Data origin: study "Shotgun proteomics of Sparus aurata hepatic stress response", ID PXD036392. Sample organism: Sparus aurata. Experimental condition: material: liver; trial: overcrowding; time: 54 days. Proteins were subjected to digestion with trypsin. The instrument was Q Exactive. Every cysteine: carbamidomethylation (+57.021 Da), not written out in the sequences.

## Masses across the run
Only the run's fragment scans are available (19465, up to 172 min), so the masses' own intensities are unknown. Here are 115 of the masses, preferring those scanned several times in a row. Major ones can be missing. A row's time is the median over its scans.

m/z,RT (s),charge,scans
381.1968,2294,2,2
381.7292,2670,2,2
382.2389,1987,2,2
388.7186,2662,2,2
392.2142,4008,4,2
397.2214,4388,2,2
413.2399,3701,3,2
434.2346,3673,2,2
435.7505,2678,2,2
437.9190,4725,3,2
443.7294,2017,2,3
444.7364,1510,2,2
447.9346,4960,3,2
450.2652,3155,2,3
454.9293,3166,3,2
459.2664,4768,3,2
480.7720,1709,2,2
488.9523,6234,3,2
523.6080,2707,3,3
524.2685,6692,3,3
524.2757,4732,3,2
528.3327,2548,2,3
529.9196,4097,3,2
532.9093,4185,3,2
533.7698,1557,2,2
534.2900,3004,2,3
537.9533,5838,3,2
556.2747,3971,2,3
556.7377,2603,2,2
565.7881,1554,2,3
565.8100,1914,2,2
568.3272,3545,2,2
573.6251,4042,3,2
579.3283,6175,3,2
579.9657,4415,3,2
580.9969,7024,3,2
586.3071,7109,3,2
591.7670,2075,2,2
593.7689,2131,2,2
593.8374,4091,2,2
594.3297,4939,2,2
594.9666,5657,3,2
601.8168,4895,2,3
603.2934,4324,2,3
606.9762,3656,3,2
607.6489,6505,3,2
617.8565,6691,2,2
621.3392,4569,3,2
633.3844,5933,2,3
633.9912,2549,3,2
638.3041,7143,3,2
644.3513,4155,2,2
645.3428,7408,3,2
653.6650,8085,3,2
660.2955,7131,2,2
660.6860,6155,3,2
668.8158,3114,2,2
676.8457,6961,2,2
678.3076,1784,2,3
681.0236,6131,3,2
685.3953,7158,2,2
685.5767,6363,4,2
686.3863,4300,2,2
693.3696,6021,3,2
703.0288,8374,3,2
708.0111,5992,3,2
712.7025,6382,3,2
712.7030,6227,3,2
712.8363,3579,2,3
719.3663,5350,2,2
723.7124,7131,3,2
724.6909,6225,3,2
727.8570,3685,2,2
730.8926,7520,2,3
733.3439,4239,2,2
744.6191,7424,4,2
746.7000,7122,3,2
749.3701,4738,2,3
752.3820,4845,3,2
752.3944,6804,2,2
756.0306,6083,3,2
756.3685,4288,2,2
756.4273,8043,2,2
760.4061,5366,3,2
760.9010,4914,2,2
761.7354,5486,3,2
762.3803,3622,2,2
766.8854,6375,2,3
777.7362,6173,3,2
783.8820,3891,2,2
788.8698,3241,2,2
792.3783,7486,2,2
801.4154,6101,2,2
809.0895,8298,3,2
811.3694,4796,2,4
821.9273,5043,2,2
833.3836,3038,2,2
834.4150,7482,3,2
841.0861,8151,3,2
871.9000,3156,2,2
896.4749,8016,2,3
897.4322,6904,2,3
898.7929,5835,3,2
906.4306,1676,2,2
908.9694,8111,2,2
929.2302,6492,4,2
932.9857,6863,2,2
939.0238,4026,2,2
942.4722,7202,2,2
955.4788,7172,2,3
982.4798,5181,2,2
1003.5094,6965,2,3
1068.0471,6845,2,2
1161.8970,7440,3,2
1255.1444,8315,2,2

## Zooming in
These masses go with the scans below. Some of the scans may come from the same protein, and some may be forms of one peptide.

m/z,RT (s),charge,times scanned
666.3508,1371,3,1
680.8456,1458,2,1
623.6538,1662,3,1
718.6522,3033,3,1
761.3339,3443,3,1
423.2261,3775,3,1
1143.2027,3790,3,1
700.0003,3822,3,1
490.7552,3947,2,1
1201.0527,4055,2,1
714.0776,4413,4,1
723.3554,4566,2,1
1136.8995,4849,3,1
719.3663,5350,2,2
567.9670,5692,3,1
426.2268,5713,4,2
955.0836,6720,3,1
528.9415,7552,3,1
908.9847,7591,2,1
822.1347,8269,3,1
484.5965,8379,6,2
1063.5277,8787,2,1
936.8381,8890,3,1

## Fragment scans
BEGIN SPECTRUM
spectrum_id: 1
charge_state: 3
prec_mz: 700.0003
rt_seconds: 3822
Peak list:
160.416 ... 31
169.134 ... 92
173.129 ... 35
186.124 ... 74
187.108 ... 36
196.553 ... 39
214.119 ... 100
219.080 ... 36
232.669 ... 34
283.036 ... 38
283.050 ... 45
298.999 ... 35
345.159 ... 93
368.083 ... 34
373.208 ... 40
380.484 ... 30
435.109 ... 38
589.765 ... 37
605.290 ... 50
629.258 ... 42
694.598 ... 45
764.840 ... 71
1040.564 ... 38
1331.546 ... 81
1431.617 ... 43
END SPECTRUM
Fragment assignments: 605.290 -> y5; 1331.546 -> y13; 214.119 -> b2 +NV; 345.159 -> b3 +M; 629.258 -> y12-NH3 2+; 186.124 -> a2
Match: NVMLLPVGSSDDGAHSQNEK, probability 60%

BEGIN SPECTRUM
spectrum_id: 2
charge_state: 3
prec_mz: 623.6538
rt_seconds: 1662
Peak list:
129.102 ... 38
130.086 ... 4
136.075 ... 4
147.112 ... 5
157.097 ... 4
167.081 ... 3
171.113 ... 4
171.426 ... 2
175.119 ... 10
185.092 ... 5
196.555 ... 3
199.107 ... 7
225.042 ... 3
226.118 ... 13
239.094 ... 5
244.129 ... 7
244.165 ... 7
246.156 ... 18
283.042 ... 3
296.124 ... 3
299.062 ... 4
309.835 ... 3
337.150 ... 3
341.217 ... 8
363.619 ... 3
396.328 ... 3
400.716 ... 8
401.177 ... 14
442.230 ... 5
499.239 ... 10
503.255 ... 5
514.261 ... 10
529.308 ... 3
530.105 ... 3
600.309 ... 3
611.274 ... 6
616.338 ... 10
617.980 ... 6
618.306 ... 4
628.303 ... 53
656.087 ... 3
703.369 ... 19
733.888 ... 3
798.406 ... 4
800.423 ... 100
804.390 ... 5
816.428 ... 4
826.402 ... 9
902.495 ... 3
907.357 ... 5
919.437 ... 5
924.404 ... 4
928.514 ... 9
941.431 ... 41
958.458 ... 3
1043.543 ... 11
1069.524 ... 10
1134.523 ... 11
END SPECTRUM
Fragment assignments: 175.119 -> y1 +R; 246.156 -> y2 +A; 503.255 -> y4 +QE; 616.338 -> y5 +I; 703.369 -> y6 +S; 800.423 -> y7 +P; 400.716 -> y7 2+; 928.514 -> y8 +K; 1043.543 -> y9 +D; 401.177 -> b3 +RED; 514.261 -> b4 +I; 628.303 -> b5 +N; 826.402 -> b7 +PT; 941.431 -> b8 +D; 1069.524 -> b9 +K; 611.274 -> b5-NH3; 924.404 -> b8-NH3; 618.306 -> b11-H2O 2+; 600.309 -> a5; 798.406 -> a7; 617.980 -> precursor-NH3 3+; 157.097 -> int PS-CO; 167.081 -> int PS-H2O; 171.113 -> int PT-CO; 185.092 -> int PS; 199.107 -> int PT; 244.129 -> int DK; 442.230 -> int PTDK
Match: REDINPTDKPSIQEAR, probability 99%

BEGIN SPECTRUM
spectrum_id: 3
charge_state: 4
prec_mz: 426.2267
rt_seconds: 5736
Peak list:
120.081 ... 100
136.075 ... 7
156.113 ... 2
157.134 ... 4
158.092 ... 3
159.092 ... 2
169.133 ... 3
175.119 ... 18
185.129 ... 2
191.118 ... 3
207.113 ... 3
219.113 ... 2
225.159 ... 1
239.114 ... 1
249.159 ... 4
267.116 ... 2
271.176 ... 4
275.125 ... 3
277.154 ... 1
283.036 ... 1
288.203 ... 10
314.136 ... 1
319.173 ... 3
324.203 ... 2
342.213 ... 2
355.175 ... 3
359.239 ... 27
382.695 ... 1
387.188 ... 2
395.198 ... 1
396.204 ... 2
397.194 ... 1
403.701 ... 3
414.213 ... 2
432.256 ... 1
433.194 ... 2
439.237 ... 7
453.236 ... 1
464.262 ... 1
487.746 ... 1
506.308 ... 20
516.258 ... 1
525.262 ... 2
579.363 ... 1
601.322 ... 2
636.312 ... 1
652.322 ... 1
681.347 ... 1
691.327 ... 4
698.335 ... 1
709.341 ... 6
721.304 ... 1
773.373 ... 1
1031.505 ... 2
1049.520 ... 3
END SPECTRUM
Fragment assignments: 175.119 -> y1 +R; 288.203 -> y2 +L; 359.239 -> y3 +A; 506.308 -> y4 +F; 277.154 -> b2 +LY; 414.213 -> b3 +H; 652.322 -> b5 +HT; 709.341 -> b6 +G; 355.175 -> b6 2+; 403.701 -> b7 2+ +P; 453.236 -> b8 2+ +V; 1049.520 -> b10 +SG; 525.262 -> b10 2+; 158.092 -> y1-NH3; 271.176 -> y2-NH3; 342.213 -> y3-NH3; 396.204 -> b3-H2O; 691.327 -> b6-H2O; 487.746 -> b9-H2O 2+; 1031.505 -> b10-H2O; 516.258 -> b10-H2O 2+; 249.159 -> a2; 681.347 -> a6; 157.134 -> int AL-CO; 185.129 -> int AL; 191.118 -> int FA-CO; 219.113 -> int FA; 239.114 -> int HT; 275.125 -> int HH; 433.194 -> int HHTG; 120.081 -> F immonium; 136.075 -> Y immonium
Match: LYHHTGPVSGFFALR, probability 99%

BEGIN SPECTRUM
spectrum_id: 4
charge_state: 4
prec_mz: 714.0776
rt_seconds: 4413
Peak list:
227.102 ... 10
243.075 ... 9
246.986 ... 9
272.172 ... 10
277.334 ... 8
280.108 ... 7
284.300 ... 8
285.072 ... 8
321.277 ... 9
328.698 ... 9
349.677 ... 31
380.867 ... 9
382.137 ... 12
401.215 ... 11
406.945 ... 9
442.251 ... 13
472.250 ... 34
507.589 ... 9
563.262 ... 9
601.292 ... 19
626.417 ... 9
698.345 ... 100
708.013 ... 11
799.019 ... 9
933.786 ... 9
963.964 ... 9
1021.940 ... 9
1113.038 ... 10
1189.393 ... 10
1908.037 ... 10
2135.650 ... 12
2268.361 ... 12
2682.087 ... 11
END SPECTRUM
Fragment assignments: 401.215 -> y3 +PER; 472.250 -> y4 +A; 601.292 -> y5 +E; 698.345 -> y6 +P; 349.677 -> y6 2+; 382.137 -> b3 +EHD; 1021.940 -> b17 2+; 227.102 -> int PE
Match: EHDIKKDDGTYYEFGEDIPEAPER, probability 90%

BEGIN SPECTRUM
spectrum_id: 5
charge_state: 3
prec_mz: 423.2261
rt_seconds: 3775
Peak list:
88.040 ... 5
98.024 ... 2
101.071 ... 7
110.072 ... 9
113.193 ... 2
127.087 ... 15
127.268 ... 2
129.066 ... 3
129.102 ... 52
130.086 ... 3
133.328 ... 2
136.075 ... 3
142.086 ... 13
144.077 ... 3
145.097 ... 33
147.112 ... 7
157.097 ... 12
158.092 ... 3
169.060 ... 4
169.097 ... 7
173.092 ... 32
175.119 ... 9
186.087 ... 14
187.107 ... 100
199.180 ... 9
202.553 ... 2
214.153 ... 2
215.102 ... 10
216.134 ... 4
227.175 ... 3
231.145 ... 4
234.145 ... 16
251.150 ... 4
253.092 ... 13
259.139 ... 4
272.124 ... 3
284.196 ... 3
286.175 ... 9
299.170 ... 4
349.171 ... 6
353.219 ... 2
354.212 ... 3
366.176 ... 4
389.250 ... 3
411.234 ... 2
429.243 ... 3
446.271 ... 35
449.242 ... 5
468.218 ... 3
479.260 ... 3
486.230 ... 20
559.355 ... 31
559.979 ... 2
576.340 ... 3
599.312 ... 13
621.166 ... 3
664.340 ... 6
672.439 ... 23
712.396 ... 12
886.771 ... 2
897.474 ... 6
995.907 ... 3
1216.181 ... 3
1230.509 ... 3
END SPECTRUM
Fragment assignments: 147.112 -> y1 +K; 234.145 -> y2 +S; 349.171 -> y3 +D; 486.230 -> y4 +H; 599.312 -> y5 +L; 712.396 -> y6 +L; 897.474 -> y8 +GQ; 449.242 -> y8 2+; 215.102 -> b2 +DV; 272.124 -> b3 +G; 129.102 -> y1-H2O; 130.086 -> y1-NH3; 216.134 -> y2-H2O; 468.218 -> y4-H2O; 88.040 -> a1; 187.107 -> a2; 299.170 -> int GQL; 366.176 -> int LHD; 479.260 -> int LLHD; 101.071 -> Q immonium; 110.072 -> H immonium
Match: DVGVGQLLHDSK, probability 99%

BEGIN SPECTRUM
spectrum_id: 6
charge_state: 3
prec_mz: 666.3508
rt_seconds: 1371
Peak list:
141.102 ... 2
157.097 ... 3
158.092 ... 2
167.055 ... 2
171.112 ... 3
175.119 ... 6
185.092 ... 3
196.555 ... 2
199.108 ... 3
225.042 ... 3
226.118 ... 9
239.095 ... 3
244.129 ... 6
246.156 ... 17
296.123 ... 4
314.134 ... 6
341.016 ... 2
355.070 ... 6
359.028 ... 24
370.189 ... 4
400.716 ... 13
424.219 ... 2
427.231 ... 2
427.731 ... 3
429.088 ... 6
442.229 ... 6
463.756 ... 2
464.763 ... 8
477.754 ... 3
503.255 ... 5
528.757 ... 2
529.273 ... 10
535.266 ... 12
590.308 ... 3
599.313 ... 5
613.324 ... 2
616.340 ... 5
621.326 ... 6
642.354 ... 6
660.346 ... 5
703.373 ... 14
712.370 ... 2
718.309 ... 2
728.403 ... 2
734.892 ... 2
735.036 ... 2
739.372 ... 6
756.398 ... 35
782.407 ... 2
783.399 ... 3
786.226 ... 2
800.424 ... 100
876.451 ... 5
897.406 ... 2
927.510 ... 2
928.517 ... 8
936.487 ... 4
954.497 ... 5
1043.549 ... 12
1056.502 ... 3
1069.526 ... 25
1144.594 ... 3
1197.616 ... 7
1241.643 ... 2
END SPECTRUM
Compared with scan 2, the neutral mass is about 128.09 Da heavier. Shared peaks include that scan's y2, y4, y5, y6, y7, y7 2+, y8 and y9. Shifted by that mass: scan 2's b3 to 529.273 (b4 here), b4 to 642.354 (b5 here), b5 to 756.398 (b6 here), b7 to 954.497 (b8 here), b8 to 1069.526 (b9 here).
Fragment assignments: 175.119 -> y1 +R; 246.156 -> y2 +A; 503.255 -> y4 +QE; 616.340 -> y5 +I; 703.373 -> y6 +S; 800.424 -> y7 +P; 400.716 -> y7 2+; 928.517 -> y8 +K; 464.763 -> y8 2+; 1043.549 -> y9 +D; 1144.594 -> y10 +T; 1241.643 -> y11 +P; 621.326 -> y11 2+; 734.892 -> y13 2+ +IN; 529.273 -> b4; 642.354 -> b5 +I; 756.398 -> b6 +N; 427.231 -> b7 2+ +P; 954.497 -> b8 +T; 477.754 -> b8 2+; 1069.526 -> b9 +D; 535.266 -> b9 2+; 1197.616 -> b10 +K; 599.313 -> b10 2+; 876.451 -> b15 2+; 158.092 -> y1-NH3; 782.407 -> y7-H2O; 783.399 -> y7-NH3; 739.372 -> b6-NH3; 370.189 -> b6-NH3 2+; 936.487 -> b8-H2O; 590.308 -> b10-H2O 2+; 728.403 -> a6; 660.346 -> precursor-H2O 3+; 157.097 -> int PS-CO; 171.112 -> int PT-CO; 185.092 -> int PS; 199.108 -> int PT; 244.129 -> int DK; 296.123 -> int PTD-H2O; 314.134 -> int PTD; 442.229 -> int PTDK
Match: KREDINPTDKPSIQEAR, probability 99%

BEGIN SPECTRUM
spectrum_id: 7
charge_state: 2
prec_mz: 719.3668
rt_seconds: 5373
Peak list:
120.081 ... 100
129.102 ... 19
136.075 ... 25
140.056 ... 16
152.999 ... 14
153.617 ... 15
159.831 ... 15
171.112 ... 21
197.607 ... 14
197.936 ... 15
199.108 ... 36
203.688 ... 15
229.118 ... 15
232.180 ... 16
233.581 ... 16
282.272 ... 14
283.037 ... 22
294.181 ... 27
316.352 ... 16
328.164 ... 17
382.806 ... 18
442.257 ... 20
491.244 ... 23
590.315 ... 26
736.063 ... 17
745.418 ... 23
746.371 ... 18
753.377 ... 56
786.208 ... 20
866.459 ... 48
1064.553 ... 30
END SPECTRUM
Fragment assignments: 491.244 -> y4; 590.315 -> y5 +V; 753.377 -> y6 +Y; 866.459 -> y7 +I; 1064.553 -> y9 +PT; 129.102 -> y1-H2O; 199.108 -> a2; 229.118 -> int VE; 120.081 -> F immonium; 136.075 -> Y immonium
Match: EPFPTIYVESQK, probability 90%

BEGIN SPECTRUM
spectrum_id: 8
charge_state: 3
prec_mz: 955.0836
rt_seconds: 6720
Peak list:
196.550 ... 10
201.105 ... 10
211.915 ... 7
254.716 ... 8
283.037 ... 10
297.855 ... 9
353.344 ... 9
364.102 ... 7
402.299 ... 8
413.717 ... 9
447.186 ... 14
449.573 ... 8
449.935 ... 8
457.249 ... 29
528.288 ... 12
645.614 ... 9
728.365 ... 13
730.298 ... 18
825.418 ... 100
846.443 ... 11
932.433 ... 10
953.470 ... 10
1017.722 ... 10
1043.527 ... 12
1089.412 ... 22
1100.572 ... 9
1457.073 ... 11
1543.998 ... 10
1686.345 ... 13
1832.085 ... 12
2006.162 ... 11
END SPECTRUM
Fragment assignments: 457.249 -> y4; 528.288 -> y5 +A; 728.365 -> y7 +AE; 825.418 -> y8 +P; 953.470 -> y9 +Q; 1089.412 -> b11; 447.186 -> int PSFD
Match: GAQSEMSDPDAPSFDPMFQPAEAPGQR, probability 60%

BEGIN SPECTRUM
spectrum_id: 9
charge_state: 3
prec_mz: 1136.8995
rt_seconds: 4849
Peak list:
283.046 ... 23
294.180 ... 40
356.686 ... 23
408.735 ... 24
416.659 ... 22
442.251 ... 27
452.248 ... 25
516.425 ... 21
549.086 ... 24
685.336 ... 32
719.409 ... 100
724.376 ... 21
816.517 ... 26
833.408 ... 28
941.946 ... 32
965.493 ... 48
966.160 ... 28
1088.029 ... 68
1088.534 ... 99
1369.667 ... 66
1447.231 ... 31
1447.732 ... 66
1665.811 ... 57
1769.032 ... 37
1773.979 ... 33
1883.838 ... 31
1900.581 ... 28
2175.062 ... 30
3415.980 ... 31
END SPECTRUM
Fragment assignments: 1369.667 -> y12; 685.336 -> y12 2+; 1665.811 -> y15 +PQA; 833.408 -> y15 2+; 2175.062 -> y20; 1088.029 -> y20 2+; 1447.231 -> y28 2+; 294.180 -> int PPV; 452.248 -> int PPVAS; 1088.534 -> y20 2+ iso1; 1447.732 -> y28 2+ iso1
Match: VSEEAPPVASPVAPPVSEPQAPAQSMSHIQQSR, probability 60%

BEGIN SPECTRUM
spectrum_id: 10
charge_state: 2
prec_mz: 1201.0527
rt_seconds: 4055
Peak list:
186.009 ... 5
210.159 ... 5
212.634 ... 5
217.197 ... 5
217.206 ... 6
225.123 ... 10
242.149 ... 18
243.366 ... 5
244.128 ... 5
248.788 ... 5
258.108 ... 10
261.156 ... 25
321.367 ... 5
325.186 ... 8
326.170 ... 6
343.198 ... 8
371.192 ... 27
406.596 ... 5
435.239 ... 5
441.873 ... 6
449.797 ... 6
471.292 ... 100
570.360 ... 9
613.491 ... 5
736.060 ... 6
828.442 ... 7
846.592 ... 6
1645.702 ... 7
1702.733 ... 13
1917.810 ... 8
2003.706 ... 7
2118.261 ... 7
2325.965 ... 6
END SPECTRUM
Fragment assignments: 261.156 -> y2 +NK; 471.292 -> y4 +PI; 570.360 -> y5 +V; 828.442 -> y7 +EE; 1645.702 -> y14; 1702.733 -> y15 +G; 1917.810 -> y17 +SQ; 242.149 -> b2 +LQ; 371.192 -> b3 +E; 244.128 -> y2-NH3; 225.123 -> b2-NH3; 343.198 -> a3; 258.108 -> int QE; 325.186 -> int PIN; 326.170 -> int EVP
Match: LQELSQGGEEDEEEEEVPINK, probability 90%

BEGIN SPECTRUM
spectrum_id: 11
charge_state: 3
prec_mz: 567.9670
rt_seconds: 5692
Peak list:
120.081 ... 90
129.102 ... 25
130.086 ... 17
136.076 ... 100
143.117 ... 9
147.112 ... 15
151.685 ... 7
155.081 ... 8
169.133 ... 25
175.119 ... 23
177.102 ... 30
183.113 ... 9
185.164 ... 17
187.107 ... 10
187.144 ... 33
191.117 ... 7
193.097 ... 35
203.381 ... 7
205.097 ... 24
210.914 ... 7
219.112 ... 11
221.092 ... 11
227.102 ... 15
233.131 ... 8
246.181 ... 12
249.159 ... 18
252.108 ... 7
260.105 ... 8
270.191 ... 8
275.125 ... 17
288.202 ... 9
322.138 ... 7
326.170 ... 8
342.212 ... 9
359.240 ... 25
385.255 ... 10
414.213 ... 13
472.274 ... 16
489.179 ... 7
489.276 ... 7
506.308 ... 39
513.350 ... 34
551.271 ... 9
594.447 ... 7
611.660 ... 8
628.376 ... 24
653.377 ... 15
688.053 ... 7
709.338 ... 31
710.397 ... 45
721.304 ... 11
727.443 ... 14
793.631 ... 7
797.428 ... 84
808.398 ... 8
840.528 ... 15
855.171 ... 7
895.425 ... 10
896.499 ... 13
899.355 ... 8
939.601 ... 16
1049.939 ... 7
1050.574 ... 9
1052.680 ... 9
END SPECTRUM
The same neutral mass as scan 3, in a different charge state. Shared peaks include scan 3's b3, b6, y1, y2, y3 and y4.
Fragment assignments: 175.119 -> y1 +R; 288.202 -> y2 +L; 359.240 -> y3 +A; 506.308 -> y4 +F; 653.377 -> y5 +F; 710.397 -> y6 +G; 797.428 -> y7 +S; 896.499 -> y8 +V; 1050.574 -> y10 +GP; 414.213 -> b3 +LYH; 551.271 -> b4 +H; 709.338 -> b6 +TG; 270.191 -> y2-H2O; 342.212 -> y3-NH3; 489.276 -> y4-NH3; 249.159 -> a2; 155.081 -> int GP; 177.102 -> int GF-CO; 187.107 -> int VS; 191.117 -> int FA-CO; 205.097 -> int GF; 219.112 -> int FA; 275.125 -> int HH; 120.081 -> F immonium; 136.076 -> Y immonium
Match: LYHHTGPVSGFFALR, probability 99%
Probably mixed in: GYTLVSGGTENHLVLVDLRPK (4+, m/z 567.81): 147.112 -> y1; 221.092 -> b2; 322.138 -> b3; 513.350 -> y4; 628.376 -> y5; 727.443 -> y6; 840.528 -> y7; 939.601 -> y8; 1052.680 -> y9

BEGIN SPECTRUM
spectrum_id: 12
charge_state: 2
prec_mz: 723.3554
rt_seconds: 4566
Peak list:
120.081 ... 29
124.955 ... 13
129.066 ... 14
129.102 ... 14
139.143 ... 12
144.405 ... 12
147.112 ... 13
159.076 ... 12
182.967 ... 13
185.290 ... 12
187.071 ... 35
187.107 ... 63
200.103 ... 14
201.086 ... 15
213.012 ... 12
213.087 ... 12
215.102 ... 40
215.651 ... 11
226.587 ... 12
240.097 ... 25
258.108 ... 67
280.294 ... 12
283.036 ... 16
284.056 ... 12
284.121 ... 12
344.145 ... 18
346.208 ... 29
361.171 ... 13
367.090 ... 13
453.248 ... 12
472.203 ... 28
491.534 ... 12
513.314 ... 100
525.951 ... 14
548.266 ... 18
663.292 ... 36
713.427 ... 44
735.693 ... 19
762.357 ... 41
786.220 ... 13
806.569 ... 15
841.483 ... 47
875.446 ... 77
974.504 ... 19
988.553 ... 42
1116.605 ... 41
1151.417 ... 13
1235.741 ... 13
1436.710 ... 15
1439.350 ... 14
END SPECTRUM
Fragment assignments: 147.112 -> y1 +K; 346.208 -> y4 +GAA; 548.266 -> y6 +SD; 663.292 -> y7 +D; 762.357 -> y8 +V; 875.446 -> y9 +L; 974.504 -> y10 +V; 215.102 -> b2 +DV; 344.145 -> b3 +E; 472.203 -> b4 +Q; 129.102 -> y1-H2O; 187.107 -> a2; 200.103 -> int GAA
Match: DVEQVLVDSDGAAK, probability 90%
Probably mixed in: GEAAGAFQSIPLQR (2+, m/z 722.88): 187.071 -> b2; 258.108 -> b3; 513.314 -> y4; 713.427 -> y6; 841.483 -> y7; 988.553 -> y8

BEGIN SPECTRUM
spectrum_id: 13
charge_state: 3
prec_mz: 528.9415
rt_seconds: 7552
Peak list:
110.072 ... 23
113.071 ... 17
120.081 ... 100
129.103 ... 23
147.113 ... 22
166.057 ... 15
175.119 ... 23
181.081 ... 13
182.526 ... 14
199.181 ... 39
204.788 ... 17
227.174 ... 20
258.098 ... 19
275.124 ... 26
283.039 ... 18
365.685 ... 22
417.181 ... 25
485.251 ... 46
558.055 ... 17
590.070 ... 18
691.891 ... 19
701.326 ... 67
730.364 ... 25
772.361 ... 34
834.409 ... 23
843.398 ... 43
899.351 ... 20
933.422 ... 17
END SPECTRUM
Fragment assignments: 175.119 -> y1 +R; 485.251 -> y3 +FY; 701.326 -> y5 +SE; 772.361 -> y6 +A; 843.398 -> y7 +A; 227.174 -> b2 +II; 199.181 -> a2; 417.181 -> int IGMD; 120.081 -> F immonium
Match: IIIGMDVAASEFYR, probability 90%

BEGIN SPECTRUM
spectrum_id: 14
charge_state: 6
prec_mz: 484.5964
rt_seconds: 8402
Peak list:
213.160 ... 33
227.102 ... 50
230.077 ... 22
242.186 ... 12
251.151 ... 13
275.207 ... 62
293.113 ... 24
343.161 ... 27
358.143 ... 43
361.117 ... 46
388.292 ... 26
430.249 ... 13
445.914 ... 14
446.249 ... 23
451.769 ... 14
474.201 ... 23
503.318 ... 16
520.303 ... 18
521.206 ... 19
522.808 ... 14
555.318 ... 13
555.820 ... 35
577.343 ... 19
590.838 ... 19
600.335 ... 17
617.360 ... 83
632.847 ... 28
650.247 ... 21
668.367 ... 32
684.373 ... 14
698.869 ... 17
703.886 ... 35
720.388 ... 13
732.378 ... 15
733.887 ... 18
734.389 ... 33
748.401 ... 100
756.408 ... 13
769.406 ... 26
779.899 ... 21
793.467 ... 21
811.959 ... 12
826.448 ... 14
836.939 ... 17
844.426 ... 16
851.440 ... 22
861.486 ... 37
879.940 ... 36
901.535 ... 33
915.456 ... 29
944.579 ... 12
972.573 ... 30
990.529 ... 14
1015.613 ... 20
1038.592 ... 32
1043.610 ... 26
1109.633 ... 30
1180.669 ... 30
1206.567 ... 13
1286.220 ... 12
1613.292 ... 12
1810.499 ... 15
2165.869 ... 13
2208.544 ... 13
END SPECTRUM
Fragment assignments: 275.207 -> y2 +KK; 388.292 -> y3 +I; 503.318 -> y4 +D; 617.360 -> y5 +N; 748.401 -> y6 +M; 861.486 -> y7 +I; 990.529 -> y8 +E; 213.160 -> b2 +VL; 600.335 -> y5-NH3; 343.161 -> int NDI; 358.143 -> int PEM; 361.117 -> int MND; 474.201 -> int IMND; 521.206 -> int PEMY; 650.247 -> int PEMYE
Match: VLAAGGRPIIGHLHPEMYEIMNDIKK, probability 90%

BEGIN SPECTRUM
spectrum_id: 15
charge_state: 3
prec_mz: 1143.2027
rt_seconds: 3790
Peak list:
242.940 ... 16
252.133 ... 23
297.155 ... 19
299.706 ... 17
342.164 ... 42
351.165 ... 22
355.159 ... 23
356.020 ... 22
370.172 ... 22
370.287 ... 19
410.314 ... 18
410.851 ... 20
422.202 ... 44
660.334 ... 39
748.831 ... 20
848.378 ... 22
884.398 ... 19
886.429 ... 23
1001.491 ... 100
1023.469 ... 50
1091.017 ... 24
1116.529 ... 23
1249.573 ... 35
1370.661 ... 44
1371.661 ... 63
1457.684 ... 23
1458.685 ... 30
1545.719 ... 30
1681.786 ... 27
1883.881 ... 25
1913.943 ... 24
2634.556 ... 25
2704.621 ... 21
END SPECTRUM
Fragment assignments: 342.164 -> y3 +PEP; 1001.491 -> y9; 1370.661 -> y13; 1457.684 -> y14 +S; 1023.469 -> b11; 1249.573 -> b13 +PE; 1545.719 -> b16 +PQA; 886.429 -> y8-H2O; 884.398 -> y17-H2O 2+; 351.165 -> b4-H2O; 422.202 -> b5-H2O; 297.155 -> int PQA; 355.159 -> int QPE; 370.172 -> int PGTN; 660.334 -> int PPSSYK; 1371.661 -> y13 iso1; 1458.685 -> y14 iso1
Match: EPAAASSPSPQPEPQAPEQASPGTNPPSSYKPEP, probability 60%

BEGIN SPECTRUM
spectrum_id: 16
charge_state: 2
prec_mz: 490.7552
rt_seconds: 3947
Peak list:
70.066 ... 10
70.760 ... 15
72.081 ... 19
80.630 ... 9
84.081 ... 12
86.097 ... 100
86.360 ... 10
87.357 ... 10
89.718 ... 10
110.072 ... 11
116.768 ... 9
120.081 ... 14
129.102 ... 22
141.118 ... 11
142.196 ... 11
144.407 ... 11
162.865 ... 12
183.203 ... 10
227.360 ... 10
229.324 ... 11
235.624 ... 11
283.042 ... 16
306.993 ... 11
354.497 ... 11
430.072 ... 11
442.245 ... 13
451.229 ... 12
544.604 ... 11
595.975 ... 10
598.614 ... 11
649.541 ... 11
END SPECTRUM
Fragment assignments: nothing assigned
Match: none found

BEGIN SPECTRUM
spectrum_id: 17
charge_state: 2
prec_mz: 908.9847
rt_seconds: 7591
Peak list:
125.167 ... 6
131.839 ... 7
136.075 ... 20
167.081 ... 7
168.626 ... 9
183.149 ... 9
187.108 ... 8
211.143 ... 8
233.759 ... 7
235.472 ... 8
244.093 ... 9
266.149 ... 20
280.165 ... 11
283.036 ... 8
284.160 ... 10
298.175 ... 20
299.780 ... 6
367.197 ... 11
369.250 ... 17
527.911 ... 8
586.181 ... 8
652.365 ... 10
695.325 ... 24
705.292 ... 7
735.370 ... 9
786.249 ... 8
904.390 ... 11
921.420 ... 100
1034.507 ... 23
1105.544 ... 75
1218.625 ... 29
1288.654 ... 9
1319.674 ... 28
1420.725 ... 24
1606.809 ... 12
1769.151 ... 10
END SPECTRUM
Fragment assignments: 695.325 -> y5; 921.420 -> y7 +PE; 1034.507 -> y8 +I; 1105.544 -> y9 +A; 1218.625 -> y10 +I; 1319.674 -> y11 +T; 1420.725 -> y12 +T; 1606.809 -> y14 +SV; 211.143 -> b2 +LP; 298.175 -> b3 +S; 904.390 -> y7-NH3; 280.165 -> b3-H2O; 183.149 -> a2; 187.108 -> int SV; 266.149 -> int PSV-H2O; 284.160 -> int PSV; 136.075 -> Y immonium
Match: LPSVTTIAIPEGYNWR, probability 99%

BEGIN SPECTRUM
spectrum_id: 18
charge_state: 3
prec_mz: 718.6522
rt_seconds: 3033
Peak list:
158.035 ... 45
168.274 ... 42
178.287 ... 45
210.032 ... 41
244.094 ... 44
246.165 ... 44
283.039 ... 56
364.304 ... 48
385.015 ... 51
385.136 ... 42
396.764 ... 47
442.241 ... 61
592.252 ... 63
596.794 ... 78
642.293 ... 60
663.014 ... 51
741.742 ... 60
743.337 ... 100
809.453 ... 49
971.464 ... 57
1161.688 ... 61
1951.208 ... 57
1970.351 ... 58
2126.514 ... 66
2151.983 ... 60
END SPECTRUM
Fragment assignments: 642.293 -> y5; 743.337 -> y6 +T; 971.464 -> y8 +EV; 592.252 -> b11 2+
Match: HNNTVGDTTNEEVTSYMNK, probability 60%

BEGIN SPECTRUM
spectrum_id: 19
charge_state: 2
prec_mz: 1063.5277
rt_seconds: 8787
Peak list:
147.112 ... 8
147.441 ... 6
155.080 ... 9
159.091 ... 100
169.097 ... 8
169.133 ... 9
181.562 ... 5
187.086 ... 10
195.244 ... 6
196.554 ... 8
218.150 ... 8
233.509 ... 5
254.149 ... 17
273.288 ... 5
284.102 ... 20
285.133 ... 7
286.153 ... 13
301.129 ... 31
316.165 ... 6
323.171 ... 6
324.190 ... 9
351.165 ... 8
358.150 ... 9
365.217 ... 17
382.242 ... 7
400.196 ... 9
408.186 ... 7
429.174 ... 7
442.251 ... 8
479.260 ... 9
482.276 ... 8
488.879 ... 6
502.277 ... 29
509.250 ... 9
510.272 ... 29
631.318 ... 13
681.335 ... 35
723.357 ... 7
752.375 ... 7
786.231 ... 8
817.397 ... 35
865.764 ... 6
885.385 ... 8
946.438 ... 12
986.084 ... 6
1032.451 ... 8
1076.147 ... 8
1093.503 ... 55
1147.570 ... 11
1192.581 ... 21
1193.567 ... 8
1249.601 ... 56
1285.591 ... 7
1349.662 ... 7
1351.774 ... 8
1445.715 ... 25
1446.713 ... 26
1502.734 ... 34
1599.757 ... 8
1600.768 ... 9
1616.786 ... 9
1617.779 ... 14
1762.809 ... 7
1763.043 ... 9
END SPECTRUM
Fragment assignments: 147.112 -> y1 +K; 218.150 -> y2 +A; 365.217 -> y3 +F; 502.277 -> y4 +H; 631.318 -> y5 +E; 817.397 -> y6 +W; 946.438 -> y7 +E; 1093.503 -> y8 +F; 1192.581 -> y9 +V; 1249.601 -> y10 +G; 1445.715 -> y12 +PV; 723.357 -> y12 2+; 1502.734 -> y13 +G; 1616.786 -> y14 +N; 324.190 -> b3 +[Gln->pyro-Glu]-QIV; 510.272 -> b4 +W; 681.335 -> b6 +NG; 1599.757 -> y14-NH3; 482.276 -> a4; 155.080 -> int GP; 254.149 -> int GPV; 285.133 -> int HF; 286.153 -> int VW; 301.129 -> int WN; 358.150 -> int WNG; 400.196 -> int VWN; 159.091 -> W immonium; 1446.713 -> y12 iso1; 1600.768 -> y14-NH3 iso1; 1617.779 -> y14 iso1
Match: [Gln->pyro-Glu]-QIVWNGPVGVFEWEHFAK, probability 99%

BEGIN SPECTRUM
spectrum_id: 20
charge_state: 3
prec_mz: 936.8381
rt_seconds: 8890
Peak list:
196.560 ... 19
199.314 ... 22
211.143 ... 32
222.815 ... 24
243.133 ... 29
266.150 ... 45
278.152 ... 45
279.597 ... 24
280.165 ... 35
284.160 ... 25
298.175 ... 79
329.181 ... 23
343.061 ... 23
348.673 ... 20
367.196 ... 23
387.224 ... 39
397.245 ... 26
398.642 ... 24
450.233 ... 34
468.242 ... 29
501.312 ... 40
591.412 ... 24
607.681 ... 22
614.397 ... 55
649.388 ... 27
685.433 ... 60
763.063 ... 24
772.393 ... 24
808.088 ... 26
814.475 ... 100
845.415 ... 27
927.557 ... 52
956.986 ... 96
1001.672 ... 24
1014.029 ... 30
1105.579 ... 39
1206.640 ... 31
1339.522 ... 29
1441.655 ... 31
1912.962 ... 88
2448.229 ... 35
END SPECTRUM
Relative to scan 17, the neutral mass is about 991.54 Da heavier. The peaks in common include scan 17's b2 and b3. Shifted by that mass: that scan's y7 to 1912.962 (y15 here).
Fragment assignments: 278.152 -> y2 +MK; 1912.962 -> y15; 956.986 -> y15 2+; 1105.579 -> y18 2+ +IAI; 1206.640 -> y20 2+ +TT; 211.143 -> b2 +LP; 298.175 -> b3 +S; 397.245 -> b4 +V; 280.165 -> b3-H2O; 266.150 -> int PSV-H2O; 284.160 -> int PSV; 387.224 -> int TTIA
Match: LPSVTTIAIPEGYNWRELLTYIMK, probability 90%
Probably mixed in: ISQIQEYVDYNGGPGVQHIALNTSDIIEAIVNLR (4+, m/z 935.74): 329.181 -> b3; 501.312 -> y4; 614.397 -> y5; 685.433 -> y6; 814.475 -> y7; 927.557 -> y8

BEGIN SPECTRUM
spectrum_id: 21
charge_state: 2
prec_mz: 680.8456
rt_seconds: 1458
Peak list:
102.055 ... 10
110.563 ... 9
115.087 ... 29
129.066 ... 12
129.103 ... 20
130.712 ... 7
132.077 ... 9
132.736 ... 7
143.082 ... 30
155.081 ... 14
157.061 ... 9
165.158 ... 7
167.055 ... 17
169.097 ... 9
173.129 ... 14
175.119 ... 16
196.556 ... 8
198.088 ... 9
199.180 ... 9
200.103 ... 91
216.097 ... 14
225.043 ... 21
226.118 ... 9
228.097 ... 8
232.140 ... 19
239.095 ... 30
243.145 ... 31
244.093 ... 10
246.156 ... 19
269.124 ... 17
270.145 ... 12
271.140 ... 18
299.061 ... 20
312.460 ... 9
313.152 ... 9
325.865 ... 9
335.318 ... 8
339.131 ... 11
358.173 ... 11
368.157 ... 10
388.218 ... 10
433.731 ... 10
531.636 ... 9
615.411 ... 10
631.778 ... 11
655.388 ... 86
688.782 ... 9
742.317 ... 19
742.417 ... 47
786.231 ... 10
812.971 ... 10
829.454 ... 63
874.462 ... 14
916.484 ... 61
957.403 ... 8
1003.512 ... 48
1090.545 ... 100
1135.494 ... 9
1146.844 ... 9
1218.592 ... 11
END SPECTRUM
Fragment assignments: 175.119 -> y1 +R; 246.156 -> y2 +A; 655.388 -> y6; 742.417 -> y7 +S; 829.454 -> y8 +S; 916.484 -> y9 +S; 1003.512 -> y10 +S; 1090.545 -> y11 +S; 143.082 -> b2 +AA; 200.103 -> b3 +G; 271.140 -> b4 +A; 358.173 -> b5 +S; 115.087 -> a2; 243.145 -> a4; 129.066 -> int AG; 169.097 -> int PA; 198.088 -> int GAS-H2O; 216.097 -> int GAS
Match: AAGASSSSSPAQLAR, probability 99%

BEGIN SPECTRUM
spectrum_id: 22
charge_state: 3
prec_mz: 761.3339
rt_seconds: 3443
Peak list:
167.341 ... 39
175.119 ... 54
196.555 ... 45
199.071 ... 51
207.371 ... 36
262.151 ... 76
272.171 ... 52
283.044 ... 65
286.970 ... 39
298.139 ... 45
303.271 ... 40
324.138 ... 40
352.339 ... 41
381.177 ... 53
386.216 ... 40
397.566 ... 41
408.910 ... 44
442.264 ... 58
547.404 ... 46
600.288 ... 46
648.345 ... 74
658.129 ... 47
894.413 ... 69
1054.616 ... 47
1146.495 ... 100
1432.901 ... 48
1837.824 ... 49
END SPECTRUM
Fragment assignments: 175.119 -> y1 +R; 272.171 -> y2 +P; 386.216 -> y3 +N; 648.345 -> y5 +YV; 894.413 -> y7 +MD; 1146.495 -> y9 +HD; 199.071 -> b2-H2O; 298.139 -> b3-H2O
Match: ESVTESESTSVHDMDYVNPR, probability 90%

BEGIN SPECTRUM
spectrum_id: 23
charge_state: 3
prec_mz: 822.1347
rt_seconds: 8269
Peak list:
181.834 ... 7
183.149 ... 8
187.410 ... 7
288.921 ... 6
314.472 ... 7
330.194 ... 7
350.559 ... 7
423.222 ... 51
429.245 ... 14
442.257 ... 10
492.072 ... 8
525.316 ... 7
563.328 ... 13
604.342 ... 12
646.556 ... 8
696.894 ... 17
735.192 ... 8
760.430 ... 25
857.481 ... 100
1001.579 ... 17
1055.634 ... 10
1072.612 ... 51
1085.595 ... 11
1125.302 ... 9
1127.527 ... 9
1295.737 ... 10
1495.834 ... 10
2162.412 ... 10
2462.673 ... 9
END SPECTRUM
Fragment assignments: 604.342 -> y6; 760.430 -> y8 +GV; 857.481 -> y9 +P; 429.245 -> y9 2+; 1085.595 -> y11 +DI; 1295.737 -> y13 +PI; 696.894 -> y14 2+ +P; 563.328 -> b6; 1001.579 -> b10; 1072.612 -> b11 +A; 423.222 -> int PPID
Match: LAGAIHPLLDAPPIDIPGVTAGSLR, probability 90%

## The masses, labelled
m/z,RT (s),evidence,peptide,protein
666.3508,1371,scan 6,KREDINPTDKPSIQEAR,CMBL
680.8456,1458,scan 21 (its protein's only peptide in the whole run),AAGASSSSSPAQLAR,DENND4C (rests on one peptide)
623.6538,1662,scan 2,REDINPTDKPSIQEAR,CMBL
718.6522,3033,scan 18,HNNTVGDTTNEEVTSYMNK (uncertain),"lsp1a, if the peptide is right"
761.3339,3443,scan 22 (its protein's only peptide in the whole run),ESVTESESTSVHDMDYVNPR,GBF1 (rests on one peptide)
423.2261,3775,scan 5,DVGVGQLLHDSK,CNDP2
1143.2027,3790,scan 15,EPAAASSPSPQPEPQAPEQASPGTNPPSSYKPEP (uncertain),"CLPP, if the peptide is right"
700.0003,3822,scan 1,NVMLLPVGSSDDGAHSQNEK (uncertain),"CNDP2, if the peptide is right"
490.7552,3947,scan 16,unassigned,-
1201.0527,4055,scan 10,LQELSQGGEEDEEEEEVPINK,lsp1a
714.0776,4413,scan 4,EHDIKKDDGTYYEFGEDIPEAPER,NARS1
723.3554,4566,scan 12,DVEQVLVDSDGAAK,pyroxd2
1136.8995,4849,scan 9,VSEEAPPVASPVAPPVSEPQAPAQSMSHIQQSR (uncertain),"GIGYF2, if the peptide is right"
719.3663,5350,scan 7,EPFPTIYVESQK,NARS1
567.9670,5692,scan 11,LYHHTGPVSGFFALR,AGXT
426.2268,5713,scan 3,LYHHTGPVSGFFALR,AGXT
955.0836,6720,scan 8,GAQSEMSDPDAPSFDPMFQPAEAPGQR (uncertain),"ociad1, if the peptide is right"
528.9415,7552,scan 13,IIIGMDVAASEFYR,ENO3
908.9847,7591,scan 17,LPSVTTIAIPEGYNWR,AGXT
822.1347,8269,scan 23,LAGAIHPLLDAPPIDIPGVTAGSLR,pyroxd2
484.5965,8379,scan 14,VLAAGGRPIIGHLHPEMYEIMNDIKK,AGXT
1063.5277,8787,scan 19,[Gln->pyro-Glu]-QIVWNGPVGVFEWEHFAK,PGK2
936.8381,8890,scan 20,LPSVTTIAIPEGYNWRELLTYIMK,AGXT

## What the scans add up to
- Scans 2 and 6: 2 peptides of Carboxymethylenebutenolidase homolog (CMBL, A0A671XEN8). These scans cover residues 218-234 of its 245 residues.
- Scans 3, 11, 14, 17 and 20: 4 peptides of Alanine--glyoxylate aminotransferase (AGXT, A0A671UVS9). These scans cover residues 133-158, 356-370 and 415-438 of its 489 residues.
- Scans 4 and 7: 2 peptides of Asparagine--tRNA ligase, cytoplasmic (NARS1, A0A671V3Q9). These scans cover residues 50-61 and 413-436 of its 559 residues.
- Scans 12 and 23: 2 peptides of Pyridine nucleotide-disulfide oxidoreductase domain-containing protein 2 (pyroxd2, A0A671VYA8). These scans cover residues 168-192 and 309-322 of its 578 residues.